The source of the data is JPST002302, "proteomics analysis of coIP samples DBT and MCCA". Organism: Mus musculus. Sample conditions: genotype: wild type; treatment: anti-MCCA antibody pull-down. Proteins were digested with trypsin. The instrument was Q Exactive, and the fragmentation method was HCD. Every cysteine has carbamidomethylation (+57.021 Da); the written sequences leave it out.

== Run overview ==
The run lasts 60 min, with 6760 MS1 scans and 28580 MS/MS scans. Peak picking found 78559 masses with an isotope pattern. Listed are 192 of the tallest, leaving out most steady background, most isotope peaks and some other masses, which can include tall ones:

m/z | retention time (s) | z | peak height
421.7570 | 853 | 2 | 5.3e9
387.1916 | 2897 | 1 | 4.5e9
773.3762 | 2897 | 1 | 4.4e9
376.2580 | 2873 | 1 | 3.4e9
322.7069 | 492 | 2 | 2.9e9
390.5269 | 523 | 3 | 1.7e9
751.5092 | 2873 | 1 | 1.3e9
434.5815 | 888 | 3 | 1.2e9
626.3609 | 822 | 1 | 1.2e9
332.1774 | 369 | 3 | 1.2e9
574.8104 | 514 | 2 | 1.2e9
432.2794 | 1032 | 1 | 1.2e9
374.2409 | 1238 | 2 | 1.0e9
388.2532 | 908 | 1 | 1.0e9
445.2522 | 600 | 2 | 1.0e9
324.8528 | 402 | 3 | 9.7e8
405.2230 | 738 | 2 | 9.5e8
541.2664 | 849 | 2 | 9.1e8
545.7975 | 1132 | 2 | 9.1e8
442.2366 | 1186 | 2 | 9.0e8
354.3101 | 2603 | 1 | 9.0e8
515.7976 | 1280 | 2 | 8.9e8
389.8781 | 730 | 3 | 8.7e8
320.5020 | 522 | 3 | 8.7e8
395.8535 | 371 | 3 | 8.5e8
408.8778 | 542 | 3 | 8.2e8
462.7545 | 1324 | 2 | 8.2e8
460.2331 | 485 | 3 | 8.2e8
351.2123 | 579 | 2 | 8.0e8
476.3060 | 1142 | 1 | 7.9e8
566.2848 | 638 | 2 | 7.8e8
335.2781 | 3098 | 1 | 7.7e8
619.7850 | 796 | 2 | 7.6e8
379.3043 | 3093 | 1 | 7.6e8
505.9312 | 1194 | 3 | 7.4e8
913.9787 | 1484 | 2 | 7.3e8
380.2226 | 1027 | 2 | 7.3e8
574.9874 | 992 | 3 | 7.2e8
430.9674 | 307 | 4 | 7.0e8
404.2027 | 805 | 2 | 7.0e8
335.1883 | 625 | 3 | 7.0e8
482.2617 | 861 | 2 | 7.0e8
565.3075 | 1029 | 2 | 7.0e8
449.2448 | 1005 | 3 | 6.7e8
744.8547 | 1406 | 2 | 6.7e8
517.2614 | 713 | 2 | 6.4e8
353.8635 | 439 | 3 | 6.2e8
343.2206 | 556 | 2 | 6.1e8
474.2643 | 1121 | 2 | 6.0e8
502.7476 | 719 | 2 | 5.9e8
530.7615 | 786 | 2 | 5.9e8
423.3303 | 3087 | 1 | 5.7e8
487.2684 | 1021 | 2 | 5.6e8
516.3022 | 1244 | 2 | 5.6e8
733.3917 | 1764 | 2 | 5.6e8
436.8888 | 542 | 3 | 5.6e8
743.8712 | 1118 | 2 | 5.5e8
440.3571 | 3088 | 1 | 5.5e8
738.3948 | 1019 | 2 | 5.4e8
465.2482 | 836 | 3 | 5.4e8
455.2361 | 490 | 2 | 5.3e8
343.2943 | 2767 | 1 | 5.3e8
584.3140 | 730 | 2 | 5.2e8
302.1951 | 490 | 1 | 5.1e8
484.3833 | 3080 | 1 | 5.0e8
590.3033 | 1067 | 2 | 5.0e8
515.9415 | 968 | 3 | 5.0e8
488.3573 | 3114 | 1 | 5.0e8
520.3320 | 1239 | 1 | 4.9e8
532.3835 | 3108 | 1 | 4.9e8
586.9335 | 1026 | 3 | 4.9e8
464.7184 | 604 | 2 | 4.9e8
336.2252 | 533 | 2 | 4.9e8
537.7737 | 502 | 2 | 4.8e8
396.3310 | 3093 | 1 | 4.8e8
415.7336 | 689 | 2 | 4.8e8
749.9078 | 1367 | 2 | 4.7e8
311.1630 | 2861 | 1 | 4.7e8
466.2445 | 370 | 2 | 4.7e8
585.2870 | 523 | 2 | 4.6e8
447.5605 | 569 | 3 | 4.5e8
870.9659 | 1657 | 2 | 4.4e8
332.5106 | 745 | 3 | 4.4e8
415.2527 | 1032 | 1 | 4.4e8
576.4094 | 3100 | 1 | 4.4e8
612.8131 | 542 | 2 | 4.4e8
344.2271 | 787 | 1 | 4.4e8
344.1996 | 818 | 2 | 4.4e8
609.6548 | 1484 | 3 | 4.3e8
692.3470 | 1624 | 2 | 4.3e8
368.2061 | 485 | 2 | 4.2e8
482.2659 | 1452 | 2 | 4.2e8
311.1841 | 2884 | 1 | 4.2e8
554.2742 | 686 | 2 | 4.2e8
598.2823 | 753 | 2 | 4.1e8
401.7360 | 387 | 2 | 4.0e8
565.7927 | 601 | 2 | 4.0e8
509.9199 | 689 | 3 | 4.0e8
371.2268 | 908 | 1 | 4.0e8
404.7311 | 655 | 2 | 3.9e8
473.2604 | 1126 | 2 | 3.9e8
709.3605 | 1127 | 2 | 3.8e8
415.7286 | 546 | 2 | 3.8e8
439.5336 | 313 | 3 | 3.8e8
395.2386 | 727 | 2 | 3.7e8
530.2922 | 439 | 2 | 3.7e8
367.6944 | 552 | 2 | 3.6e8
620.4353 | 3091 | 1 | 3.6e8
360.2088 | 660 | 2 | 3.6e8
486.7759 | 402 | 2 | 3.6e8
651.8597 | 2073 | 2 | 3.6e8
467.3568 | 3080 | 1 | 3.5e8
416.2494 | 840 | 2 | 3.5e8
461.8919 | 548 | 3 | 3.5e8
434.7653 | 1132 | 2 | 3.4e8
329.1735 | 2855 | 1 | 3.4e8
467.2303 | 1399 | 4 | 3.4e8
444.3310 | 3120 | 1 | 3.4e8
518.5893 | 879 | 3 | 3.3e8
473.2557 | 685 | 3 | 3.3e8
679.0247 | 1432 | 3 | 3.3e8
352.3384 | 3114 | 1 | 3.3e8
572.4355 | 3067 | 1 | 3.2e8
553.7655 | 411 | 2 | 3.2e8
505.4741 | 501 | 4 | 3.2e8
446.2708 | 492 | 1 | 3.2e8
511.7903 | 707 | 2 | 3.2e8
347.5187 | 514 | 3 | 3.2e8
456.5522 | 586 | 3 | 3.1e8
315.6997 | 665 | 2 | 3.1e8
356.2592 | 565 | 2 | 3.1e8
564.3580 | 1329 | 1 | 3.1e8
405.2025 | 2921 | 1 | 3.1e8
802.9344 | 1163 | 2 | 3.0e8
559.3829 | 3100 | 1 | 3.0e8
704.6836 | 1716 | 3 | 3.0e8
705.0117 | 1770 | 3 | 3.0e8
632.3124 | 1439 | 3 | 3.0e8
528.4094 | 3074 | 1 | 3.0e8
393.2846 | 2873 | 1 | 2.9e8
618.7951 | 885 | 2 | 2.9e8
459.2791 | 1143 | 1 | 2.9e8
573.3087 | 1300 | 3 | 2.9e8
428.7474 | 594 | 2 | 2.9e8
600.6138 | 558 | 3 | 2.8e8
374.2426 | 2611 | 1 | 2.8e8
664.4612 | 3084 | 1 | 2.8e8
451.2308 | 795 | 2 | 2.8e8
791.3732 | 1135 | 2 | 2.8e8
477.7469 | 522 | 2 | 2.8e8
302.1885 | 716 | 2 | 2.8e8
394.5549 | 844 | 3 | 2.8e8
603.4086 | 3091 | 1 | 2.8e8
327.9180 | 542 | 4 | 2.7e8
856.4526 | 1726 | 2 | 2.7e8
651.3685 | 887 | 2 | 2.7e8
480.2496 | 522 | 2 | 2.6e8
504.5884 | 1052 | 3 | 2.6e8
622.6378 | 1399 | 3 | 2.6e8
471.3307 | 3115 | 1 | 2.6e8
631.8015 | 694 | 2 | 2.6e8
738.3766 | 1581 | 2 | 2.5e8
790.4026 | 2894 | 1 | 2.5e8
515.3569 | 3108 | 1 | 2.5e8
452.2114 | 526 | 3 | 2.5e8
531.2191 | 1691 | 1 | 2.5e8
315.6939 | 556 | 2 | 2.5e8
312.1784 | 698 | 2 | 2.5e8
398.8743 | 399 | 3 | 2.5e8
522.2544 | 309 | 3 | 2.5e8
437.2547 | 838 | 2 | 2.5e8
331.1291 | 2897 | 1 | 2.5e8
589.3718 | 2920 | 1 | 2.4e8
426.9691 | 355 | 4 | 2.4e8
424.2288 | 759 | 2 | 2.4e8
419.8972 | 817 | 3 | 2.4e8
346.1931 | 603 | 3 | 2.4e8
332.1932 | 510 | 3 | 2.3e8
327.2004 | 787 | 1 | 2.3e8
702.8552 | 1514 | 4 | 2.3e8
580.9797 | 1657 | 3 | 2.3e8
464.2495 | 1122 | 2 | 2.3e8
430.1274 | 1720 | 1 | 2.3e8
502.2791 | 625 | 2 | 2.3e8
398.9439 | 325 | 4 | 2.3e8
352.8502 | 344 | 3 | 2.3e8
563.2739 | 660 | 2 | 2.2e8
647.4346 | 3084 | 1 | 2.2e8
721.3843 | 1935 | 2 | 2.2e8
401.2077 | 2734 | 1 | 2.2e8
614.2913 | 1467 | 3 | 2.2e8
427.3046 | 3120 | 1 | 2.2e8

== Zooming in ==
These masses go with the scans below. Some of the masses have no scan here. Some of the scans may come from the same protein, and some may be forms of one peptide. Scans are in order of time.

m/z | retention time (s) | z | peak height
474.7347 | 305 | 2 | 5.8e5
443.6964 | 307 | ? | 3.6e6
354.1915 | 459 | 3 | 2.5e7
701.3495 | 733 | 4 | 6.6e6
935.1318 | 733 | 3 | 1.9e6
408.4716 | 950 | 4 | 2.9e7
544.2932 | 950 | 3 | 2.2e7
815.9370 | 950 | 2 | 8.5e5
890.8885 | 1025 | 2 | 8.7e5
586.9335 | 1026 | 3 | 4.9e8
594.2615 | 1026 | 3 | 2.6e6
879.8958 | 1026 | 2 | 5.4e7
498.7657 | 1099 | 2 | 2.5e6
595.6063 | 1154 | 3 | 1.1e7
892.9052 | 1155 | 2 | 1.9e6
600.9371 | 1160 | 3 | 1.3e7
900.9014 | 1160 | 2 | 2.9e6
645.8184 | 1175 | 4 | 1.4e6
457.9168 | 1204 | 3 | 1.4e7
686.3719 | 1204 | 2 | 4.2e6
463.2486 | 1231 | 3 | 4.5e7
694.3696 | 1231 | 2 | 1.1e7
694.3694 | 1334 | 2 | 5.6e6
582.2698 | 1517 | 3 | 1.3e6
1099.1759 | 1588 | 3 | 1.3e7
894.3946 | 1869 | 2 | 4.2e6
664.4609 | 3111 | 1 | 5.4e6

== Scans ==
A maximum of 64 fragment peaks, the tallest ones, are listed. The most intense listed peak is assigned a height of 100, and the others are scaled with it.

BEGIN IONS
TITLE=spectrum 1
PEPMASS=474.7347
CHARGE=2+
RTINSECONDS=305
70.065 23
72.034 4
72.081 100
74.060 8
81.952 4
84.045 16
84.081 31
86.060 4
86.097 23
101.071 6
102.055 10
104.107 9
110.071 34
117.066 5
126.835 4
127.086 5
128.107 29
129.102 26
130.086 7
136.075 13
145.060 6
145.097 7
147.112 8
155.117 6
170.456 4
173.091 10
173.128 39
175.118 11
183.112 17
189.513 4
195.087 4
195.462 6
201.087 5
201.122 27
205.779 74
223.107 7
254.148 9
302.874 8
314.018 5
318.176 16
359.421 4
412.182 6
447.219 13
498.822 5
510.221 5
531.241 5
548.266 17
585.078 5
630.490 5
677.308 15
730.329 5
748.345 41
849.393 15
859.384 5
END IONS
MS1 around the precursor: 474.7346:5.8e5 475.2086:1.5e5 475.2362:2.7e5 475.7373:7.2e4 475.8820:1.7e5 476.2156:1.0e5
Likeliest peptide: VTAETENGK (0.99)
Protein: Myosin-6 (Myh6, Q02566) (or a close relative)
Ions assigned: imm. V = 72.08, y7 = 748.35, a2 = 173.13, imm. K-17 = 84.08, b2 = 201.12, y1-18 = 129.10, y5 = 548.27, b2-18 = 183.11, y3 = 318.18, imm. E-18 = 84.05, y6 = 677.31, y8 = 849.39, y4 = 447.22, imm. E = 102.06, TA internal = 173.09, b3-18 = 254.15, y1 = 147.11, imm. T = 74.06, y1-17 = 130.09, TA-28 internal = 145.10, y7-18 = 730.33, AE internal = 201.09, y5-17 = 531.24

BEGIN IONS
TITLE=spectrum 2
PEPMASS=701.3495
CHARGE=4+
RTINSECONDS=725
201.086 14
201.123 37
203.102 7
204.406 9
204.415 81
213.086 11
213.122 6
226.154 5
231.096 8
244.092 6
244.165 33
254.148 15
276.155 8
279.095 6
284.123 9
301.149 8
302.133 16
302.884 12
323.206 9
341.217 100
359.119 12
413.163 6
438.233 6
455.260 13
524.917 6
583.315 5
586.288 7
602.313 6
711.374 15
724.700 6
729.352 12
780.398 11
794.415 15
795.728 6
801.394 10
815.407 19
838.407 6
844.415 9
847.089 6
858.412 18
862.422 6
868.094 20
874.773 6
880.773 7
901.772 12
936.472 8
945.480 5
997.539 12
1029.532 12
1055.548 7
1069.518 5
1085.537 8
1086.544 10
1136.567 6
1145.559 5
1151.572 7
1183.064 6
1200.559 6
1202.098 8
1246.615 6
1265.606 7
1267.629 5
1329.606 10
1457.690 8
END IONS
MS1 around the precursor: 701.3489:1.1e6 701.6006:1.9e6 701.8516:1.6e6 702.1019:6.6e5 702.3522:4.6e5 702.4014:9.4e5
Likeliest peptide: VTAETEN(+0.98)GKTVTIKEDQVM(+15.99)QQNPPK (0.75)
Protein: Myosin-6 (Myh6, Q02566), if the peptide is right
Ions assigned: y3 = 341.22, b2 = 201.12, y2 = 244.17, y23^3 = 868.09, y7 = 858.41, TAE internal = 302.13, y6 = 711.37, b3-18 = 254.15, y7-64 = 794.42, AE internal = 201.09, y4 = 455.26, y12^2 = 729.35, y24^3 = 901.77, ET-18 internal = 213.09, y11 = 1329.61, y21^3 = 801.39, y19^2 = 1086.54, y22^3 = 844.42, TAE-18 internal = 284.12, y3-18 = 323.21, ET internal = 231.10, y9 = 1085.54, y16^2 = 936.47, N(+0.98)GK internal = 301.15, y12 = 1457.69, ET-28 internal = 203.10, y11-64 = 1265.61, DQ internal = 244.09, y19^3 = 724.70, y4-17 = 438.23, y10 = 1200.56, y10-64 = 1136.57, y5 = 583.32, y2-18 = 226.15

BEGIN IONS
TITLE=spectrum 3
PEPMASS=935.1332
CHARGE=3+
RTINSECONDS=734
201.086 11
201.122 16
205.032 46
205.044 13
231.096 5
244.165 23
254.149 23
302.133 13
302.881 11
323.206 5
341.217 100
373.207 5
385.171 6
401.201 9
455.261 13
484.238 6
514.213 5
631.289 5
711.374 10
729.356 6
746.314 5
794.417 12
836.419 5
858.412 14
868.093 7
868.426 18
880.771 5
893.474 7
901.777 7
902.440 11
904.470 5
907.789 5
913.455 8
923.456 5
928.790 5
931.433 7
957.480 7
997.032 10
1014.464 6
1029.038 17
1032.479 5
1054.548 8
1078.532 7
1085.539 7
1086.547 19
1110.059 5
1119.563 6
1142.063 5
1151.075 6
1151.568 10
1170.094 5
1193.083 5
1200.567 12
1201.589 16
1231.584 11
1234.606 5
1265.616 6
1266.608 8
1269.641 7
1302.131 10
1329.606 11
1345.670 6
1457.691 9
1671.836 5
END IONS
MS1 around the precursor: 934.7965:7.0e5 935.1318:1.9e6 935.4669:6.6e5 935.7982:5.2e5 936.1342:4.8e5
Likeliest peptide: VTAETEN(+0.98)GKTVTIKEDQVM(+15.99)QQNPPK as its M+1 isotope (0.90)
Protein: Myosin-6 (Myh6, Q02566)
Ions assigned: y3 = 341.22, b3-18 = 254.15, y2 = 244.17, y19^2 = 1086.55, y23^3 iso1 = 868.43, y18^2 = 1029.04, y21^2 = 1201.59, b2 = 201.12, y7 = 858.41, TAE internal = 302.13, y4 = 455.26, y7-64 = 794.42, y10 = 1200.57, y11 = 1329.61, b22^2 = 1231.58, AE internal = 201.09, y20^2 iso1 = 1151.57, y18-64^2 = 997.03, y6 = 711.37, y12 = 1457.69, b4 = 401.20, y19-64^2 = 1054.55, y8-64 = 893.47, y24^3 = 901.78, y8 = 957.48, y9 = 1085.54, y23^3 = 868.09, b9 = 931.43, y11-64 = 1265.62, y20^2 = 1151.08, b13 = 1345.67, b10-18 = 1014.46, y12^2 = 729.36, b5-18 = 484.24, y14 = 1671.84, ET internal = 231.10, a4 = 373.21, b10 = 1032.48, prec-18^3 = 928.79, b6 = 631.29, y20-18^2 = 1142.06, b7 = 746.31, y21-17^2 = 1193.08, y14^2 = 836.42, b17^2 = 923.46, y3-18 = 323.21

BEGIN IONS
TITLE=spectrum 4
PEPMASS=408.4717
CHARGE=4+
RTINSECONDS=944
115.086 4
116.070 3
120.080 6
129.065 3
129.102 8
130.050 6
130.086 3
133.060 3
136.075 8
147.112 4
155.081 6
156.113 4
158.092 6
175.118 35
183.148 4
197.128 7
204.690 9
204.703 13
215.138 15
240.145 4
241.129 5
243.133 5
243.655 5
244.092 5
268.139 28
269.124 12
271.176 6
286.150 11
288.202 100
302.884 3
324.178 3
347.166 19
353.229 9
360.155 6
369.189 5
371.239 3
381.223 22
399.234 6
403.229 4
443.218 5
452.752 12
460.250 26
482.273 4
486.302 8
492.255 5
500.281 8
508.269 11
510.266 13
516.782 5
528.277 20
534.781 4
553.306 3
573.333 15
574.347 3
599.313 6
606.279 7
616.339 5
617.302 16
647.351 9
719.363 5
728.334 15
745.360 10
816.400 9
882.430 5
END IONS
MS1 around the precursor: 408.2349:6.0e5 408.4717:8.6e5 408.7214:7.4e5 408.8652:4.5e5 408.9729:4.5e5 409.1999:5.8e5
Likeliest peptide: ERLEAQTRPFDIR (0.99)
Protein: Myosin-6 (Myh6, Q02566)
Ions assigned: y2 = 288.20, y1 = 175.12, b2-18 = 268.14, b3-18 = 381.22, b4 = 528.28, LE-28 internal = 215.14, b4-18 = 510.27, b2-17 = 269.12, y7^2 = 452.75, b2 = 286.15, y8-17^2 = 508.27, y5 = 647.35, a4 = 500.28, imm. F = 120.08, b5 = 599.31, y2-17 = 271.18, b3 = 399.23, PFD internal = 360.16, y1-17 = 158.09, LE internal = 243.13, y8^2 = 516.78, y3 = 403.23, y5^2 = 324.18, a3 = 371.24

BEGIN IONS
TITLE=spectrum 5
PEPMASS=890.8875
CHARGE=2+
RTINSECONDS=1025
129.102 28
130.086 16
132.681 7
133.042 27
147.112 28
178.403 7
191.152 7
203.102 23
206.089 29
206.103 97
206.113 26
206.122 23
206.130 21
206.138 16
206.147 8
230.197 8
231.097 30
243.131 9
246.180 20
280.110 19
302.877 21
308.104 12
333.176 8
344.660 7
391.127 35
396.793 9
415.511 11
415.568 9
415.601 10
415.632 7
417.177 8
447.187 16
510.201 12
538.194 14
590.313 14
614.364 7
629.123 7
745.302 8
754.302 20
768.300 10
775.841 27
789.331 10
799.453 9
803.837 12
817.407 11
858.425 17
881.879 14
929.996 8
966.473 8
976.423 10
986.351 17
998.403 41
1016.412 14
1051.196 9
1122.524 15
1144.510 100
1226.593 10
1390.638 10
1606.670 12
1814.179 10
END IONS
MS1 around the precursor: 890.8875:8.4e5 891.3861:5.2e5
Likeliest peptide: TECFVPDDKEEYVK with a sodium ion in place of a proton (+21.982 Da) (unlocalised) (0.90)
Protein: Myosin-6 (Myh6, Q02566)
Ions assigned: y9 = 1144.51, b3 = 391.13, b2 = 231.10, y1 = 147.11, y1-18 = 129.10, y12^2 = 775.84, imm. C(cam) = 133.04, a2 = 203.10, y2 = 246.18, y1-17 = 130.09, b4 = 538.19, prec-18^2 = 881.88, a4 = 510.20, y6 = 817.41, y11 = 1390.64, b12^2 = 768.30

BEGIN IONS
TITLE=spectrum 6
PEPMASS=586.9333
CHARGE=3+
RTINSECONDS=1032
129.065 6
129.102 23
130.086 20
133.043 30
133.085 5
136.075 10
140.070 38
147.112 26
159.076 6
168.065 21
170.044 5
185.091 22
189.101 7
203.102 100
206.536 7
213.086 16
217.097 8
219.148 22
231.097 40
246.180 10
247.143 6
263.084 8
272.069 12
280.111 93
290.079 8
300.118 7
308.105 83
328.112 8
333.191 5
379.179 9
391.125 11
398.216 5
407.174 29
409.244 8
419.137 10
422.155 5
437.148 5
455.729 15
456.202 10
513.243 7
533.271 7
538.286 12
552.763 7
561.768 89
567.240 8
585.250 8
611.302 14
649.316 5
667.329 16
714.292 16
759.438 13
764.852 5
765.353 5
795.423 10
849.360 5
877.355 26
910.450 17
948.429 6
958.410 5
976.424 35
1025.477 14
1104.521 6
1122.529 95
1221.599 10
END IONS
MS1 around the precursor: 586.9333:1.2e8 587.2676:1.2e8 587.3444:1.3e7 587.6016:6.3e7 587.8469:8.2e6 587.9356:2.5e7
Compared with scan 5, the neutral mass is about 21.98 Da lighter. The peaks in common include that scan's b2, b3, y1 and y2. Shifted by that mass, divided by the ion's charge: scan 5's y6 to 795.42, y9 to 1122.53, y12^2 to 764.85.
Likeliest peptide: TECFVPDDKEEYVK (0.99)
Protein: Myosin-6 (Myh6, Q02566)
Ions assigned: a2 = 203.10, y9 = 1122.53, CF-28 internal = 280.11, y9^2 = 561.77, CF internal = 308.11, b2 = 231.10, imm. C(cam) = 133.04, CFV internal = 407.17, y1 = 147.11, y1-18 = 129.10, FV-28 internal = 219.15, y1-17 = 130.09, y7 = 910.45, y5 = 667.33, b2-18 = 213.09, PDDKEE internal = 714.29, y7^2 = 455.73, y10^2 = 611.30, y8 = 1025.48, EC-18 internal = 272.07, y4 = 538.29, b3 = 391.13, y10 = 1221.60, y6 = 795.42, imm. Y = 136.08, y2 = 246.18, ECF-18 internal = 419.14, PDD internal = 328.11, EC internal = 290.08, y3 = 409.24, PDDKE internal = 585.25, y9-18^2 = 552.76, y8^2 = 513.24, FV internal = 247.14, y9-18 = 1104.52, y12^2 iso1 = 765.35, y12^2 = 764.85, ECF internal = 437.15, y5-18 = 649.32, y6^2 = 398.22, EEY internal = 422.16

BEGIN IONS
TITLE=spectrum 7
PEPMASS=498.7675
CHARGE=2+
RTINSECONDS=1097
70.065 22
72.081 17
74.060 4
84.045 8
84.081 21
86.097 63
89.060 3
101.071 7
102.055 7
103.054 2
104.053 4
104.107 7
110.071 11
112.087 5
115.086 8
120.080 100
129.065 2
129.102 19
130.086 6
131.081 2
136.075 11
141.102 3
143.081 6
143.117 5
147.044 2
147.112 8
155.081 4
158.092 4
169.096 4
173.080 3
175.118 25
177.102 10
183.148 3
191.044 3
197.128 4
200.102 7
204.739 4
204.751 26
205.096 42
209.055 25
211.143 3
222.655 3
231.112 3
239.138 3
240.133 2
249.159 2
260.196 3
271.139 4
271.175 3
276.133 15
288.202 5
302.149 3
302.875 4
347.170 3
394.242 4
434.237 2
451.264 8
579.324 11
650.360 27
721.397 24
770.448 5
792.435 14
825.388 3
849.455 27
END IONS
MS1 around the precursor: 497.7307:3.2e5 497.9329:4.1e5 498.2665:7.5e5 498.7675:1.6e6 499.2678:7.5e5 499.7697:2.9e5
Likeliest peptide: FGAAAQYLR (0.99)
Protein: Myosin-6 (Myh6, Q02566)
Ions assigned: imm. F = 120.08, imm. L/I = 86.10, b2 = 205.10, y5 = 650.36, y8 = 849.46, y1 = 175.12, y6 = 721.40, b3 = 276.13, y7 = 792.44, imm. Y = 136.08, y4 = 579.32, a2 = 177.10, AA-28 internal = 115.09, y3 = 451.26, imm. Q-17 = 84.05, AQ internal = 200.10, imm. Q = 101.07, AA internal = 143.08, imm. R-17 = 112.09, y2 = 288.20, AAQ internal = 271.14, y1-17 = 158.09, y2-17 = 271.18, b4 = 347.17, GA internal = 129.07, y3-17 = 434.24

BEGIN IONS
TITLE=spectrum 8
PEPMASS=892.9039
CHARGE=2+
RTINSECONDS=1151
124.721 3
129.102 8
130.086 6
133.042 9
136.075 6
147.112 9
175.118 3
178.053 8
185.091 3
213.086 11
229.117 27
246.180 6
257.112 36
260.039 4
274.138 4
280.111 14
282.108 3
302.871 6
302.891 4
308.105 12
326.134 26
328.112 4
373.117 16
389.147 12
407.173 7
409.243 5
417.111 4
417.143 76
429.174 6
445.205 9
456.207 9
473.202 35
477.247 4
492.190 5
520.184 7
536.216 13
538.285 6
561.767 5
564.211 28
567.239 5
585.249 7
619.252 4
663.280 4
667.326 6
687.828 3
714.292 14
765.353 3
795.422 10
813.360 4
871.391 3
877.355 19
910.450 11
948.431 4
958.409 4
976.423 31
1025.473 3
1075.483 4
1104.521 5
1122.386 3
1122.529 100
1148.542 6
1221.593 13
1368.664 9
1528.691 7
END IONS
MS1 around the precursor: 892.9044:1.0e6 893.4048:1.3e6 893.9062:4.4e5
Against scan 6, this peptide measures about 26.02 Da heavier. Shared peaks include scan 6's y4, y5, y6, y7, y8, y9, y9^2 and y10. Shifted by that mass: that scan's b2 to 257.11, b3 to 417.14.
Likeliest peptide: (+26.02)-TECFVPDDKEEYVK (0.90)
Protein: Myosin-6 (Myh6, Q02566)
Ions assigned: y9 = 1122.53, b3 = 417.14, b2 = 257.11, b4 = 564.21, a2 = 229.12, PDDKEE internal = 714.29, CF-28 internal = 280.11, y10 = 1221.59, a4 = 536.22, CF internal = 308.11, a3 = 389.15, y7 = 910.45, PD internal = 213.09, y6 = 795.42, imm. C(cam) = 133.04, y1 = 147.11, PDDK internal = 456.21, y11 = 1368.66, y1-18 = 129.10, PDDKE internal = 585.25, CFV internal = 407.17, y12 = 1528.69, y4 = 538.29, y1-17 = 130.09, y5 = 667.33, y2 = 246.18, imm. Y = 136.08, y3 = 409.24, y9-18 = 1104.52, y9^2 = 561.77, PDD internal = 328.11, b5 = 663.28, PD-28 internal = 185.09, y8 = 1025.47

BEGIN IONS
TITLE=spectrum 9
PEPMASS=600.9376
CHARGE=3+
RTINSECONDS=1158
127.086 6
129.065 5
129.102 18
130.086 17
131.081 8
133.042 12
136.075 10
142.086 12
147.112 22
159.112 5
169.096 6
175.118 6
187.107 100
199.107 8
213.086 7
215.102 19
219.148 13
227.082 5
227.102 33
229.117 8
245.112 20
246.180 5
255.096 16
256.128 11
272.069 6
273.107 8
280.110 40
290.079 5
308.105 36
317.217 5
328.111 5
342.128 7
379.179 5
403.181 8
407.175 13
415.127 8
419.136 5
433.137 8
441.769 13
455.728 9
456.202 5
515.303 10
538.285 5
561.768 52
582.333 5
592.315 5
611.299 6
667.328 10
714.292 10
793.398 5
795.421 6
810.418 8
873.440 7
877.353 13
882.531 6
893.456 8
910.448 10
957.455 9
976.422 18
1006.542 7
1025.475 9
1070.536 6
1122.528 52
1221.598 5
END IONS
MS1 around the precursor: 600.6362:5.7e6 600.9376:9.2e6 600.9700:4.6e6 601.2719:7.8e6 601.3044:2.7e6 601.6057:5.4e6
Compared with scan 6, the neutral mass is about 42.01 Da heavier. The peaks in common include scan 6's y6, y7, y7^2, y8, y9, y9^2, y10 and y10^2. Moved by the same mass: scan 6's b2 to 273.11, b3 to 433.14.
Likeliest peptide: (+42.01)-TECFVPDDKEEYVK (0.85)
Protein: Myosin-6 (Myh6, Q02566)
Ions assigned: y9 = 1122.53, y9^2 = 561.77, y1 = 147.11, a2 = 245.11, y1-18 = 129.10, y1-17 = 130.09, b2-18 = 255.10, CFV internal = 407.18, imm. C(cam) = 133.04, imm. Y = 136.08, PDDKEE internal = 714.29, y5 = 667.33, y7 = 910.45, y7^2 = 455.73, y8 = 1025.48, b3-18 = 415.13, b2 = 273.11, b3 = 433.14, y6 = 795.42, y10^2 = 611.30, y2 = 246.18, PDD internal = 328.11, y4 = 538.29, y10 = 1221.60

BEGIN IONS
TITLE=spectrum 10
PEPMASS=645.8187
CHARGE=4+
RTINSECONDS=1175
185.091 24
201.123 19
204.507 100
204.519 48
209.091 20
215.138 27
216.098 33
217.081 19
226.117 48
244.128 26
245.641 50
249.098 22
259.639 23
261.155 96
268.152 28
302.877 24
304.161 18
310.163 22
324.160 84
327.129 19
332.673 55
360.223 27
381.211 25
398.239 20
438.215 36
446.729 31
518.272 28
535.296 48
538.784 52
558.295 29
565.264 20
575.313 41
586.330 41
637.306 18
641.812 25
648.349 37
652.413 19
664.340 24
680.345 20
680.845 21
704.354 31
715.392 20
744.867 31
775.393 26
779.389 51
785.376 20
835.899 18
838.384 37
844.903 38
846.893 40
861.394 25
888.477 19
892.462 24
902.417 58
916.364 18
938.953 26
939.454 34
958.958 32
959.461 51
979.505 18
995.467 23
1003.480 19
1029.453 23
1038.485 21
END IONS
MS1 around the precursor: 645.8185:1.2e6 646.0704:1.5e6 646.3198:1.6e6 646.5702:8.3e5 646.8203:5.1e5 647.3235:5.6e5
Likeliest peptide: RVQHELEEAEERADIAESQVNK (0.90)
Protein: a variant or close relative of Myosin-6 (Myh6, Q02566)
Ions assigned: y2 = 261.16, y5 = 575.31, b14^2 = 846.89, y15^2 = 844.90, b14-17^2 = 838.38, b7-17^2 = 438.22, b16^2 iso1 = 939.45, b7^2 = 446.73, y6 = 704.35, y13^2 = 744.87, y3 = 360.22, y2-17 = 244.13, b16^2 = 938.95, y7 = 775.39, b7 = 892.46, b18-17^2 = 1038.49, y12^2 iso1 = 680.85, y12^2 = 680.35, y8 = 888.48, b17^2 = 1003.48, y15-18^2 = 835.90

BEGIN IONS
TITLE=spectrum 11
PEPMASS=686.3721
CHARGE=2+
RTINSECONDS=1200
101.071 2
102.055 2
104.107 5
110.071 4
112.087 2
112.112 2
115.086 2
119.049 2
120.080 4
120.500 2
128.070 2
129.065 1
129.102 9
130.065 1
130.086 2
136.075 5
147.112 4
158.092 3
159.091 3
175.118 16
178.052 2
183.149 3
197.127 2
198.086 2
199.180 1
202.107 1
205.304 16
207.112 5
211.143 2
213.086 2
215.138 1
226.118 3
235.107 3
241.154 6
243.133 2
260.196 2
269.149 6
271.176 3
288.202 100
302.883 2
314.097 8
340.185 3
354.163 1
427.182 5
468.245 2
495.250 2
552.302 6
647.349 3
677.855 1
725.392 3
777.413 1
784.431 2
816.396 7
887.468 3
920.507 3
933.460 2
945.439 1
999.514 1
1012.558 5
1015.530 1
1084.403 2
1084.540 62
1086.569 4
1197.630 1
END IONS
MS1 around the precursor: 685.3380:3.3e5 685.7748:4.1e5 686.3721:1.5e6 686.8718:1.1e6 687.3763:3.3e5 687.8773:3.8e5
Compared with scan 4, the neutral mass is about 259.13 Da lighter. Shared peaks include that scan's y1, y2 and y5. Shifted by that mass: that scan's b4 to 269.15 (b2 here), b5 to 340.19 (b3 here).
Likeliest peptide: (+26.02)-LEAQTRPFDIR (0.90)
Protein: Myosin-6 (Myh6, Q02566)
Ions assigned: y2 = 288.20, b9 = 1084.54, y1 = 175.12, a2 = 241.15, y9^2 = 552.30, b2 = 269.15, y9-17 = 1086.57, imm. F = 120.08, b3 = 340.19, y5 = 647.35, y7-17 = 887.47, b6 = 725.39, y1-17 = 158.09, y2-17 = 271.18, b4 = 468.25, imm. E = 102.06, imm. Q = 101.07, a1 = 112.11, imm. R-17 = 112.09, prec-17^2 = 677.86, b10 = 1197.63, y8-17 = 1015.53

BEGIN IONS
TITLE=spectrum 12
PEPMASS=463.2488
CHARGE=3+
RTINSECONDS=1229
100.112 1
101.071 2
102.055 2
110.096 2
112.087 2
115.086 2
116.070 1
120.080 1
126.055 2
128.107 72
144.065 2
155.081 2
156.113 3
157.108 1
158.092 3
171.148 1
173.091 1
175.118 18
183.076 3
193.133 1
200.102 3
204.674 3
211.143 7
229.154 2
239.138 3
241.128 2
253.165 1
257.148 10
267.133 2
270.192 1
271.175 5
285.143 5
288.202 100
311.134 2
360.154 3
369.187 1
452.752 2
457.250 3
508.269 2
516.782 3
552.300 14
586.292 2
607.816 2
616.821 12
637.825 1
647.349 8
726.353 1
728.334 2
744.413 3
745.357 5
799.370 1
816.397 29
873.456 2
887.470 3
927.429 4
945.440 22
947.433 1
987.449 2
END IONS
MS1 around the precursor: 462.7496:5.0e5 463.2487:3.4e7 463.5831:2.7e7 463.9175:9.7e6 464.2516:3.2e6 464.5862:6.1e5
Relative to scan 11, this peptide measures about 15.99 Da heavier. The peaks in common include that scan's y1, y2, y5 and y9^2. Moved by the same mass: scan 11's b2 to 285.14.
Likeliest peptide: (+42.01)-LEAQTRPFDIR (0.90)
Protein: Myosin-6 (Myh6, Q02566)
Ions assigned: y2 = 288.20, a1 = 128.11, y1 = 175.12, y9^2 = 552.30, y10^2 = 616.82, a2 = 257.15, y5 = 647.35, y2-17 = 271.18, b2 = 285.14, y1-17 = 158.09, PFD internal = 360.15, AQ internal = 200.10, y7-17 = 887.47, AQTR internal = 457.25, y8^2 = 516.78, y10-18^2 = 607.82, imm. E = 102.06, imm. R-17 = 112.09, imm. Q = 101.07, y7^2 = 452.75, y8-17^2 = 508.27, b2-18 = 267.13, imm. F = 120.08, y2-18 = 270.19, y1-18 = 157.11

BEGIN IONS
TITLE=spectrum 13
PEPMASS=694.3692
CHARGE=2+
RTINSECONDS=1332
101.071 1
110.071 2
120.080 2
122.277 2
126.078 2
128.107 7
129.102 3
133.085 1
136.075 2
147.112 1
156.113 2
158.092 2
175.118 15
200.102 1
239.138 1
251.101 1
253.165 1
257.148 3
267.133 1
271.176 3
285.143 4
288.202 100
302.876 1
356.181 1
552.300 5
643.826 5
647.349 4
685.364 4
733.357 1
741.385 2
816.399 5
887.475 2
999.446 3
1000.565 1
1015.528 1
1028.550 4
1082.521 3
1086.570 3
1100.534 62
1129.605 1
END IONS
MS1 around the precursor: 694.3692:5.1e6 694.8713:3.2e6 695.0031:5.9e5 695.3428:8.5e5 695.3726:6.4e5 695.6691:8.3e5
Same neutral mass as scan 12, in a different charge state, but 2 min later. The peaks in common include that scan's b2, y1, y2, y5 and y9^2.
Likeliest peptide: (+42.01)-LEAQTRPFDIR (0.85)
Protein: Myosin-6 (Myh6, Q02566)
Ions assigned: y2 = 288.20, b9 = 1100.53, y1 = 175.12, a1 = 128.11, y9^2 = 552.30, prec-18^2 = 685.36, b2 = 285.14, y5 = 647.35, y2-17 = 271.18, y9-17 = 1086.57, b9-18 = 1082.52, a2 = 257.15, imm. F = 120.08, b6 = 741.39, y7-17 = 887.48, y1-17 = 158.09, b2-18 = 267.13, b3 = 356.18, y8-17 = 1015.53, AQ internal = 200.10, imm. Q = 101.07

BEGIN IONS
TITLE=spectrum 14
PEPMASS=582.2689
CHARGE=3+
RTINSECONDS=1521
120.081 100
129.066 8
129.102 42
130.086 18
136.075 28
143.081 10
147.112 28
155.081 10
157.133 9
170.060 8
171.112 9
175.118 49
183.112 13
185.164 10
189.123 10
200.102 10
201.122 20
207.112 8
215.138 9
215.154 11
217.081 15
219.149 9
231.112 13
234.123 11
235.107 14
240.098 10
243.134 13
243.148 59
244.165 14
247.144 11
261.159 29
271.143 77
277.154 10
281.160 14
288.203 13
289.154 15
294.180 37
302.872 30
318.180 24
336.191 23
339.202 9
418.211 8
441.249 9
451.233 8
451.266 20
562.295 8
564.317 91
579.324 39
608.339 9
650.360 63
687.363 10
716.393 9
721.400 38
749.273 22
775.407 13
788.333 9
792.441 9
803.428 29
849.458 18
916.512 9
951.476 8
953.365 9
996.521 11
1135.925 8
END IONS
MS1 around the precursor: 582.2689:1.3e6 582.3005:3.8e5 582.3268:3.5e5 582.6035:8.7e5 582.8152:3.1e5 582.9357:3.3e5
Relative to scan 7, the neutral mass is about 748.26 Da heavier. Recurring here: that scan's y1, y2, y3, y4, y5, y6, y7 and y8. Moved by the same mass: that scan's b2 to 953.37 (b9 here).
Likeliest peptide: TDAQM(+15.99)ADFGAAAQYLR (0.99)
Protein: Myosin-6 (Myh6, Q02566)
Ions assigned: imm. F = 120.08, y5 = 650.36, y1 = 175.12, y4 = 579.32, y6 = 721.40, imm. Y = 136.08, b7 = 749.27, y3 = 451.27, y8 = 849.46, b2 = 217.08, y2 = 288.20, y7-17 = 775.41, y9 = 996.52, GAA internal = 200.10, b9 = 953.37, y7 = 792.44, y4-17 = 562.30

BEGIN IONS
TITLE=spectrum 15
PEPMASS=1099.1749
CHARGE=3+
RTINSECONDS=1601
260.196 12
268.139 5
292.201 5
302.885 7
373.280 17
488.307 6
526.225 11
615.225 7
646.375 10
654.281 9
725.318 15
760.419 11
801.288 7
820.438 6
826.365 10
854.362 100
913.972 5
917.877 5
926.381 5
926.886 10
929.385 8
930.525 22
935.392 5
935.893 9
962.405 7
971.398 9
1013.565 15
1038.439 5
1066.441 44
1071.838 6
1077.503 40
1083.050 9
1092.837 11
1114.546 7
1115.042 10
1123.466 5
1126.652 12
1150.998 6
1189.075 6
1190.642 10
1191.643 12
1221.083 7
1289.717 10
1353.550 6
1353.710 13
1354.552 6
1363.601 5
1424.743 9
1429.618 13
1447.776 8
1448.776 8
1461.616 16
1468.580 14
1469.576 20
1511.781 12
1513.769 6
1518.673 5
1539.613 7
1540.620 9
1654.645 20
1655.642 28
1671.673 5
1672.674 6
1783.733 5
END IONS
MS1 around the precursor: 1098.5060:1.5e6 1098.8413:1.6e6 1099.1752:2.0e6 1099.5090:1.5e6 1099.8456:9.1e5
Likeliest peptide: QREEQAEPDGTEDADKSAYLMGLNSADLLK as its M+1 isotope (0.60)
Protein: Myosin-6 (Myh6, Q02566), if the peptide is right
Ions assigned: b7-17 = 854.36, b9-17 = 1066.44, b15-17 iso1 = 1655.64, y9 = 930.53, b13-17 iso1 = 1469.58, b15-17 = 1654.65, y3 = 373.28, b6-17 = 725.32, b13-17 = 1468.58, y2 = 260.20, y7 = 760.42, prec-18^3 = 1092.84, b4-17 = 526.23, y6 = 646.38, b5-17 = 654.28, b14-17 iso1 = 1540.62, b17-17^2 iso1 = 935.89, b14-17 = 1539.61, PDGTED internal = 615.23, b12-17 iso1 = 1354.55, y4 = 488.31, b15 iso1 = 1672.67, b12-17 = 1353.55, b2-17 = 268.14, b17-17^2 = 935.39, b15 = 1671.67, b10-17 = 1123.47

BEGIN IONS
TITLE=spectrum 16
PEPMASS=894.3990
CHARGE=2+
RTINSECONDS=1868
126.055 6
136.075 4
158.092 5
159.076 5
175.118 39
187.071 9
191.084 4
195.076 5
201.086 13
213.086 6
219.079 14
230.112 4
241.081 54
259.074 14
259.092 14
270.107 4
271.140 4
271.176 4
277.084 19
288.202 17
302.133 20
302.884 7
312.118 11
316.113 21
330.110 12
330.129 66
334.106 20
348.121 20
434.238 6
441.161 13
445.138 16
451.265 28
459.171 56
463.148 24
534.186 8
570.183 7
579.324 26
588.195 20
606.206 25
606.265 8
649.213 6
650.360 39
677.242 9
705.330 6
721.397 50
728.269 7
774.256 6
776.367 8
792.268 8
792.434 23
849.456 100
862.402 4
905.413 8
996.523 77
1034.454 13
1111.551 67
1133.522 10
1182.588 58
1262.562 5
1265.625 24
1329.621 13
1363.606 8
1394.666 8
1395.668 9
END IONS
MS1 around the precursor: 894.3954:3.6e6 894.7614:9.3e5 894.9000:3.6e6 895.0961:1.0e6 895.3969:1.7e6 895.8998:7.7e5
Relative to scan 14, the neutral mass is about 43.00 Da heavier. The peaks in common include scan 14's y2, y3, y4, y5, y6, y7, y8 and y9.
Likeliest peptide: (+43.01)-TDAQM(+15.99)ADFGAAAQYLR (0.60)
Protein: Myosin-6 (Myh6, Q02566), if the peptide is right
Ions assigned: y8 = 849.46, y9 = 996.52, y10 = 1111.55, y11 = 1182.59, y6 = 721.40, y1 = 175.12, y5 = 650.36, y3 = 451.27, y4 = 579.32, y12-64 = 1265.63, y7 = 792.43, M(+15.99)AD internal = 334.11, y2 = 288.20, M(+15.99)A internal = 219.08, y12 = 1329.62, DA internal = 187.07, y3-17 = 434.24, DA-28 internal = 159.08, y1-17 = 158.09, imm. Y = 136.08, AAQ internal = 271.14, y2-17 = 271.18, M(+15.99)A-28 internal = 191.08, prec-64^2 = 862.40

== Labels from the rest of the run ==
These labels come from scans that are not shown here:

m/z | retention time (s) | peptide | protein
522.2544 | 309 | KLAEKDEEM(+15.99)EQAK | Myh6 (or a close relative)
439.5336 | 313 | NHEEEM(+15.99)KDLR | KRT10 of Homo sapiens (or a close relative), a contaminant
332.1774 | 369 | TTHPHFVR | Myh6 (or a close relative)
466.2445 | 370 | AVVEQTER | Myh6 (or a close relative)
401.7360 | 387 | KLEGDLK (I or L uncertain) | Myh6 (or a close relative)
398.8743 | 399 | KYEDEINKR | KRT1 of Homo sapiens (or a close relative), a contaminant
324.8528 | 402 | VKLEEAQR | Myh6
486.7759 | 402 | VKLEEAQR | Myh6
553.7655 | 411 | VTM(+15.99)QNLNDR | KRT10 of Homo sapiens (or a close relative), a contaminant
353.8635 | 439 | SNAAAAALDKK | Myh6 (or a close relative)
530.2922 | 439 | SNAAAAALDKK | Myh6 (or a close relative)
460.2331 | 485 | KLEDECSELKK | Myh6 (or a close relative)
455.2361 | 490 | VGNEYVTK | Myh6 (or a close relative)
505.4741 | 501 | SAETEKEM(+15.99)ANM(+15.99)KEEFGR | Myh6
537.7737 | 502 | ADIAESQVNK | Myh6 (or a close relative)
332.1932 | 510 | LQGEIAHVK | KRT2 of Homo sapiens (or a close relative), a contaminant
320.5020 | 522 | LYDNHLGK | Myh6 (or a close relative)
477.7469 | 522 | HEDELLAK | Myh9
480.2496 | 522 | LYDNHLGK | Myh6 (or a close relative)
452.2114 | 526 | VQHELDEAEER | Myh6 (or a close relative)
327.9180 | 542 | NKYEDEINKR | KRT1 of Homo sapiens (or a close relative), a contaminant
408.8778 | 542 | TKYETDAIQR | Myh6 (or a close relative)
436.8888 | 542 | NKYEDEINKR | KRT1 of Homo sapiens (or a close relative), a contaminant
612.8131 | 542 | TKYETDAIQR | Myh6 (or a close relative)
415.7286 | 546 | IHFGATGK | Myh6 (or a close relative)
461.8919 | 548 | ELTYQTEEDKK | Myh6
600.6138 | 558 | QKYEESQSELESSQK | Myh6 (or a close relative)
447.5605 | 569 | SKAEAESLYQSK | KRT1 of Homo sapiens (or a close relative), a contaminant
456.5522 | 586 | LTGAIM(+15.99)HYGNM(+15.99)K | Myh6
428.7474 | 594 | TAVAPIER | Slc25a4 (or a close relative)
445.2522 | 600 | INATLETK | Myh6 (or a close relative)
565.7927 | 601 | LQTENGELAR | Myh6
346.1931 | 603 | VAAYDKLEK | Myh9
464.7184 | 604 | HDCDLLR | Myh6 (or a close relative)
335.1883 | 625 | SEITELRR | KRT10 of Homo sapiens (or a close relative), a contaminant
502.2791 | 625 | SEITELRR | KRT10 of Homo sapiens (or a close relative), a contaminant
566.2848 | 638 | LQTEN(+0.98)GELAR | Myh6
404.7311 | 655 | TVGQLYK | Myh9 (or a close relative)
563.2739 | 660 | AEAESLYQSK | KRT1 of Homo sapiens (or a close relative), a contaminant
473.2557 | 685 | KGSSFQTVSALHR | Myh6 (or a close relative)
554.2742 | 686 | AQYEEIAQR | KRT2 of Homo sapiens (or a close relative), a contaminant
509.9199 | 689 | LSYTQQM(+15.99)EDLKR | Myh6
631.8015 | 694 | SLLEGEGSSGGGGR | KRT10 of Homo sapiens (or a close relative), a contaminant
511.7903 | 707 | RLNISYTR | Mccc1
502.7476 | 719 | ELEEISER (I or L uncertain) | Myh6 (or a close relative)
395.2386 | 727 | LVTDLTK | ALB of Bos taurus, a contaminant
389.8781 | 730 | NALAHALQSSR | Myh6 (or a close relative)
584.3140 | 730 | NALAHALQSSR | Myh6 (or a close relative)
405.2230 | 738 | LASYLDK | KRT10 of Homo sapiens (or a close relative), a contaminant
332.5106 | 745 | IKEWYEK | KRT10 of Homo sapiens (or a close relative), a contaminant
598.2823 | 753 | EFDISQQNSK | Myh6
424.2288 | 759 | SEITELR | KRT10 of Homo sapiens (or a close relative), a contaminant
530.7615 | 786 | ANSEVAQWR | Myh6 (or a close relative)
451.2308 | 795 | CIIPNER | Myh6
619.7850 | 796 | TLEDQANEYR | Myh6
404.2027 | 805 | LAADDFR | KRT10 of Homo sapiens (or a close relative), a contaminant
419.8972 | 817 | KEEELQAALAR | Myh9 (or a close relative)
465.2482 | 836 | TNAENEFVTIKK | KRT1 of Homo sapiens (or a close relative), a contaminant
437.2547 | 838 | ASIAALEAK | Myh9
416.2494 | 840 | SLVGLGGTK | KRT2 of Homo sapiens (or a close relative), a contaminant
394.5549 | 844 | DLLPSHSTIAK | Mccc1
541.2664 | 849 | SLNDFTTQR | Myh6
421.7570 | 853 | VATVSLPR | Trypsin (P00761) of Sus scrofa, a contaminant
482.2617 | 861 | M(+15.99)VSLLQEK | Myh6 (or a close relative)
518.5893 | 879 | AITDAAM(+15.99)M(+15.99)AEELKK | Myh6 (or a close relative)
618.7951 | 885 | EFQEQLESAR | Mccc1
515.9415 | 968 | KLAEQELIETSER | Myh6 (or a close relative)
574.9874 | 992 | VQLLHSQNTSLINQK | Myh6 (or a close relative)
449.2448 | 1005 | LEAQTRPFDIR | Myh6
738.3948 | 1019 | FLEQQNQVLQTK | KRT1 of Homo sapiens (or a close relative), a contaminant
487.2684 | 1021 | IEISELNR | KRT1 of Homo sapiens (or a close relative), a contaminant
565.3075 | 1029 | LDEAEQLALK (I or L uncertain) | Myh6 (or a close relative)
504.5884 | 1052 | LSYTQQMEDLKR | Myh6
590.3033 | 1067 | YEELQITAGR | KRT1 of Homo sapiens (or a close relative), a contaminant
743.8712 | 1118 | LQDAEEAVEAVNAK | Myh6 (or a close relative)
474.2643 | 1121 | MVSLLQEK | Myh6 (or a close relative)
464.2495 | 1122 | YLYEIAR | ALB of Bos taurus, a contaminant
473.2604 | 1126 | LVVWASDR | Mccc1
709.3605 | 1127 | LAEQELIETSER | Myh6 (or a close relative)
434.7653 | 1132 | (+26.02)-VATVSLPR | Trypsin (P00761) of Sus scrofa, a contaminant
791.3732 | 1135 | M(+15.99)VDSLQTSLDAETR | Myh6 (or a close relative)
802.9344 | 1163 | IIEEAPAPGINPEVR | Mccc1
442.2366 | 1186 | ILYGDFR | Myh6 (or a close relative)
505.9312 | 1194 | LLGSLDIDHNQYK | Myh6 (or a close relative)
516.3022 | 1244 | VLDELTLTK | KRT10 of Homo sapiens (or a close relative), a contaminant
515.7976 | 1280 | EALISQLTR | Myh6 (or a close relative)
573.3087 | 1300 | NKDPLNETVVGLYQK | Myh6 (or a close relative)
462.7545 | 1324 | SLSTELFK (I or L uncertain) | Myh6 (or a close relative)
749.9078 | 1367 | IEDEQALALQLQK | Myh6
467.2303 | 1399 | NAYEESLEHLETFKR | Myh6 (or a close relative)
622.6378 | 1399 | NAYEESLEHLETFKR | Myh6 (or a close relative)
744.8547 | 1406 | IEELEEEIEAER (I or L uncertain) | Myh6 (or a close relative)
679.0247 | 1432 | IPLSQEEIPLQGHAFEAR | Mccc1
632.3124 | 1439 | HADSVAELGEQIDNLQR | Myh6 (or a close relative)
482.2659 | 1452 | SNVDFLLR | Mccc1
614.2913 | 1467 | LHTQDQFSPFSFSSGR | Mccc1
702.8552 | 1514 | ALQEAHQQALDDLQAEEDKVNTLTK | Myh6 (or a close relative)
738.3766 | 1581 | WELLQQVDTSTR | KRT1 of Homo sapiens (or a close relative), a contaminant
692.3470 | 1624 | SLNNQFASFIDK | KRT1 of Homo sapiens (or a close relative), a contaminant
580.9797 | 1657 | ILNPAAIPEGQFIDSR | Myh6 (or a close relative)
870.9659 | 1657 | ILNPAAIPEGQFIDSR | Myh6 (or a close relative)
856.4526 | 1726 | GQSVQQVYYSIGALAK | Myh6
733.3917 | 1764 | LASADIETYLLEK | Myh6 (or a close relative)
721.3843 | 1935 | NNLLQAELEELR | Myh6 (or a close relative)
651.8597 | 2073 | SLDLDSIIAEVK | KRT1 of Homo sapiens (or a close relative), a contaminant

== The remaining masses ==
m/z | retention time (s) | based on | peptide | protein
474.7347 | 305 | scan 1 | VTAETENGK | Myh6 (or a close relative)
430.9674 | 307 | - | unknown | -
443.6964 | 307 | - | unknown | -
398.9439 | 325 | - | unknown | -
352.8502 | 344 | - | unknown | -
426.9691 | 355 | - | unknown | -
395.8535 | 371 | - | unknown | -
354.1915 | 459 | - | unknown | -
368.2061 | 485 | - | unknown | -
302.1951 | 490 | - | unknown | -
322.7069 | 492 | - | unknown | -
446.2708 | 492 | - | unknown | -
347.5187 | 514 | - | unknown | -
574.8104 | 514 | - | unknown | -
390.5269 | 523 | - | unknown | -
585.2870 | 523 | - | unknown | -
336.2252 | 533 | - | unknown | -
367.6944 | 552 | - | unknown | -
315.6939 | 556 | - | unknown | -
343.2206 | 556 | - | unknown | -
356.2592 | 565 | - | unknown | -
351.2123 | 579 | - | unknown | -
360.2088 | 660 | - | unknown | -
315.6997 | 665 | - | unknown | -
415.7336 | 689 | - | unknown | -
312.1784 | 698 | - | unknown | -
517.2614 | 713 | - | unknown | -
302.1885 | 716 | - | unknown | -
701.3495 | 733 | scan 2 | VTAETEN(+0.98)GKTVTIKEDQVM(+15.99)QQNPPK (uncertain) | Myh6, if the peptide is right
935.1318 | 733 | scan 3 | VTAETEN(+0.98)GKTVTIKEDQVM(+15.99)QQNPPK as its M+1 isotope | Myh6
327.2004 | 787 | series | probably an ethoxylated polymer, one of a series 44.026 Da apart in neutral mass | -
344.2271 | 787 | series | probably an ethoxylated polymer, one of a series 44.026 Da apart in neutral mass | -
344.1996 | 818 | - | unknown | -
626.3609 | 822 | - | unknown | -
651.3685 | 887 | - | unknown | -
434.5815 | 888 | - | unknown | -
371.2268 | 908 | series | probably an ethoxylated polymer, one of a series 44.026 Da apart in neutral mass | -
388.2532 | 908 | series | probably an ethoxylated polymer, one of a series 44.026 Da apart in neutral mass | -
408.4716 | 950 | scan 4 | ERLEAQTRPFDIR | Myh6
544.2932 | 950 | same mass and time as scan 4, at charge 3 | ERLEAQTRPFDIR | Myh6
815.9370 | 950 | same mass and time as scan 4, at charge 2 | ERLEAQTRPFDIR | Myh6
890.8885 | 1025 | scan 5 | TECFVPDDKEEYVK plus a sodium ion in place of a proton (+21.982 Da), site not determined | Myh6
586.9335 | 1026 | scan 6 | TECFVPDDKEEYVK | Myh6
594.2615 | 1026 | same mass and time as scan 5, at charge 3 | TECFVPDDKEEYVK + a sodium ion in place of a proton (+21.982 Da) (site open) | Myh6
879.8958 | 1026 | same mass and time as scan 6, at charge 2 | TECFVPDDKEEYVK | Myh6
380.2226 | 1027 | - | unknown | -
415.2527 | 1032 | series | probably an ethoxylated polymer, one of a series 44.026 Da apart in neutral mass | -
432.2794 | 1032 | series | probably an ethoxylated polymer, one of a series 44.026 Da apart in neutral mass | -
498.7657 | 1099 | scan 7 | FGAAAQYLR | Myh6
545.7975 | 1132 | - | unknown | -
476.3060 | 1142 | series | probably an ethoxylated polymer, one of a series 44.026 Da apart in neutral mass | -
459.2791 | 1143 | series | probably an ethoxylated polymer, one of a series 44.026 Da apart in neutral mass | -
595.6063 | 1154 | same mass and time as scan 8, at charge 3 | (+26.02)-TECFVPDDKEEYVK | Myh6
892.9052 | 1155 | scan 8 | (+26.02)-TECFVPDDKEEYVK | Myh6
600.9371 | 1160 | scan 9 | (+42.01)-TECFVPDDKEEYVK | Myh6
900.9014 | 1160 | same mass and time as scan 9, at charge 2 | (+42.01)-TECFVPDDKEEYVK | Myh6
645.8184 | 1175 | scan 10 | RVQHELEEAEERADIAESQVNK | a variant or close relative of Myh6
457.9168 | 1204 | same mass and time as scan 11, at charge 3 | (+26.02)-LEAQTRPFDIR | Myh6
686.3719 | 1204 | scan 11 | (+26.02)-LEAQTRPFDIR | Myh6
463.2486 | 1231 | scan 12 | (+42.01)-LEAQTRPFDIR | Myh6
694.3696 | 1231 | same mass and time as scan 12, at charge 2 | (+42.01)-LEAQTRPFDIR | Myh6
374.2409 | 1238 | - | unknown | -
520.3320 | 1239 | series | probably an ethoxylated polymer, one of a series 44.026 Da apart in neutral mass | -
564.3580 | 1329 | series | probably an ethoxylated polymer, one of a series 44.026 Da apart in neutral mass | -
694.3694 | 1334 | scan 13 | (+42.01)-LEAQTRPFDIR | Myh6
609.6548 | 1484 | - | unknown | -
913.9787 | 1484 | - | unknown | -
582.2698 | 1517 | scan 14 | TDAQM(+15.99)ADFGAAAQYLR | Myh6
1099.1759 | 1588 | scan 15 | QREEQAEPDGTEDADKSAYLMGLNSADLLK as its M+1 isotope (uncertain) | Myh6, if the peptide is right
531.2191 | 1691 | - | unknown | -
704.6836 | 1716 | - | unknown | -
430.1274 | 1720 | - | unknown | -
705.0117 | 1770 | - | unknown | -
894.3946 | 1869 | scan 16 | (+43.01)-TDAQM(+15.99)ADFGAAAQYLR (uncertain) | Myh6, if the peptide is right
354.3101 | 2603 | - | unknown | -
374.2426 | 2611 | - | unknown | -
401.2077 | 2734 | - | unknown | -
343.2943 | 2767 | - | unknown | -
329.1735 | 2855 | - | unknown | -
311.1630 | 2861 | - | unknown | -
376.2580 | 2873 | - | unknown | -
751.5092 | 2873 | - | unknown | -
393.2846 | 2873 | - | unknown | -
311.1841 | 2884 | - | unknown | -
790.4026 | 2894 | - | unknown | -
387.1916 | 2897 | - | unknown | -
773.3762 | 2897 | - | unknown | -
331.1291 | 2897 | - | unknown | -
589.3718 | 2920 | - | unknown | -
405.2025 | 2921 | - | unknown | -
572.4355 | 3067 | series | probably an ethoxylated polymer, one of a series 44.026 Da apart in neutral mass | -
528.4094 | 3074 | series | probably an ethoxylated polymer, one of a series 44.026 Da apart in neutral mass | -
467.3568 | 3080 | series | probably an ethoxylated polymer, one of a series 44.026 Da apart in neutral mass | -
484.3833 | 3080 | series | probably an ethoxylated polymer, one of a series 44.026 Da apart in neutral mass | -
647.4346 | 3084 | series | probably an ethoxylated polymer, one of a series 44.026 Da apart in neutral mass | -
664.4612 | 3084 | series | probably an ethoxylated polymer, one of a series 44.026 Da apart in neutral mass | -
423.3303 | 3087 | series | probably an ethoxylated polymer, one of a series 44.026 Da apart in neutral mass | -
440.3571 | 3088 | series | probably an ethoxylated polymer, one of a series 44.026 Da apart in neutral mass | -
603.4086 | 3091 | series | probably an ethoxylated polymer, one of a series 44.026 Da apart in neutral mass | -
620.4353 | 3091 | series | probably an ethoxylated polymer, one of a series 44.026 Da apart in neutral mass | -
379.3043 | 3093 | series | probably an ethoxylated polymer, one of a series 44.026 Da apart in neutral mass | -
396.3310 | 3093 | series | probably an ethoxylated polymer, one of a series 44.026 Da apart in neutral mass | -
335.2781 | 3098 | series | probably an ethoxylated polymer, one of a series 44.026 Da apart in neutral mass | -
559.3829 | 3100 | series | probably an ethoxylated polymer, one of a series 44.026 Da apart in neutral mass | -
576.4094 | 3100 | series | probably an ethoxylated polymer, one of a series 44.026 Da apart in neutral mass | -
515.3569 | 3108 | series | probably an ethoxylated polymer, one of a series 44.026 Da apart in neutral mass | -
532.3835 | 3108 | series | probably an ethoxylated polymer, one of a series 44.026 Da apart in neutral mass | -
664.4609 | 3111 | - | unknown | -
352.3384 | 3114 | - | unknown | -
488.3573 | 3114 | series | probably an ethoxylated polymer, one of a series 44.026 Da apart in neutral mass | -
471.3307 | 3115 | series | probably an ethoxylated polymer, one of a series 44.026 Da apart in neutral mass | -
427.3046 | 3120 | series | probably an ethoxylated polymer, one of a series 44.026 Da apart in neutral mass | -
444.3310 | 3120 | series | probably an ethoxylated polymer, one of a series 44.026 Da apart in neutral mass | -

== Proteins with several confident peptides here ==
- Scans 1, 3, 4, 5, 6, 7, 8, 9, 10, 11, 12, 13 and 14: 8 peptides of Myosin-6 (Myh6, Q02566) or of its close relatives. Scans 2, 15 and 16 may belong here too.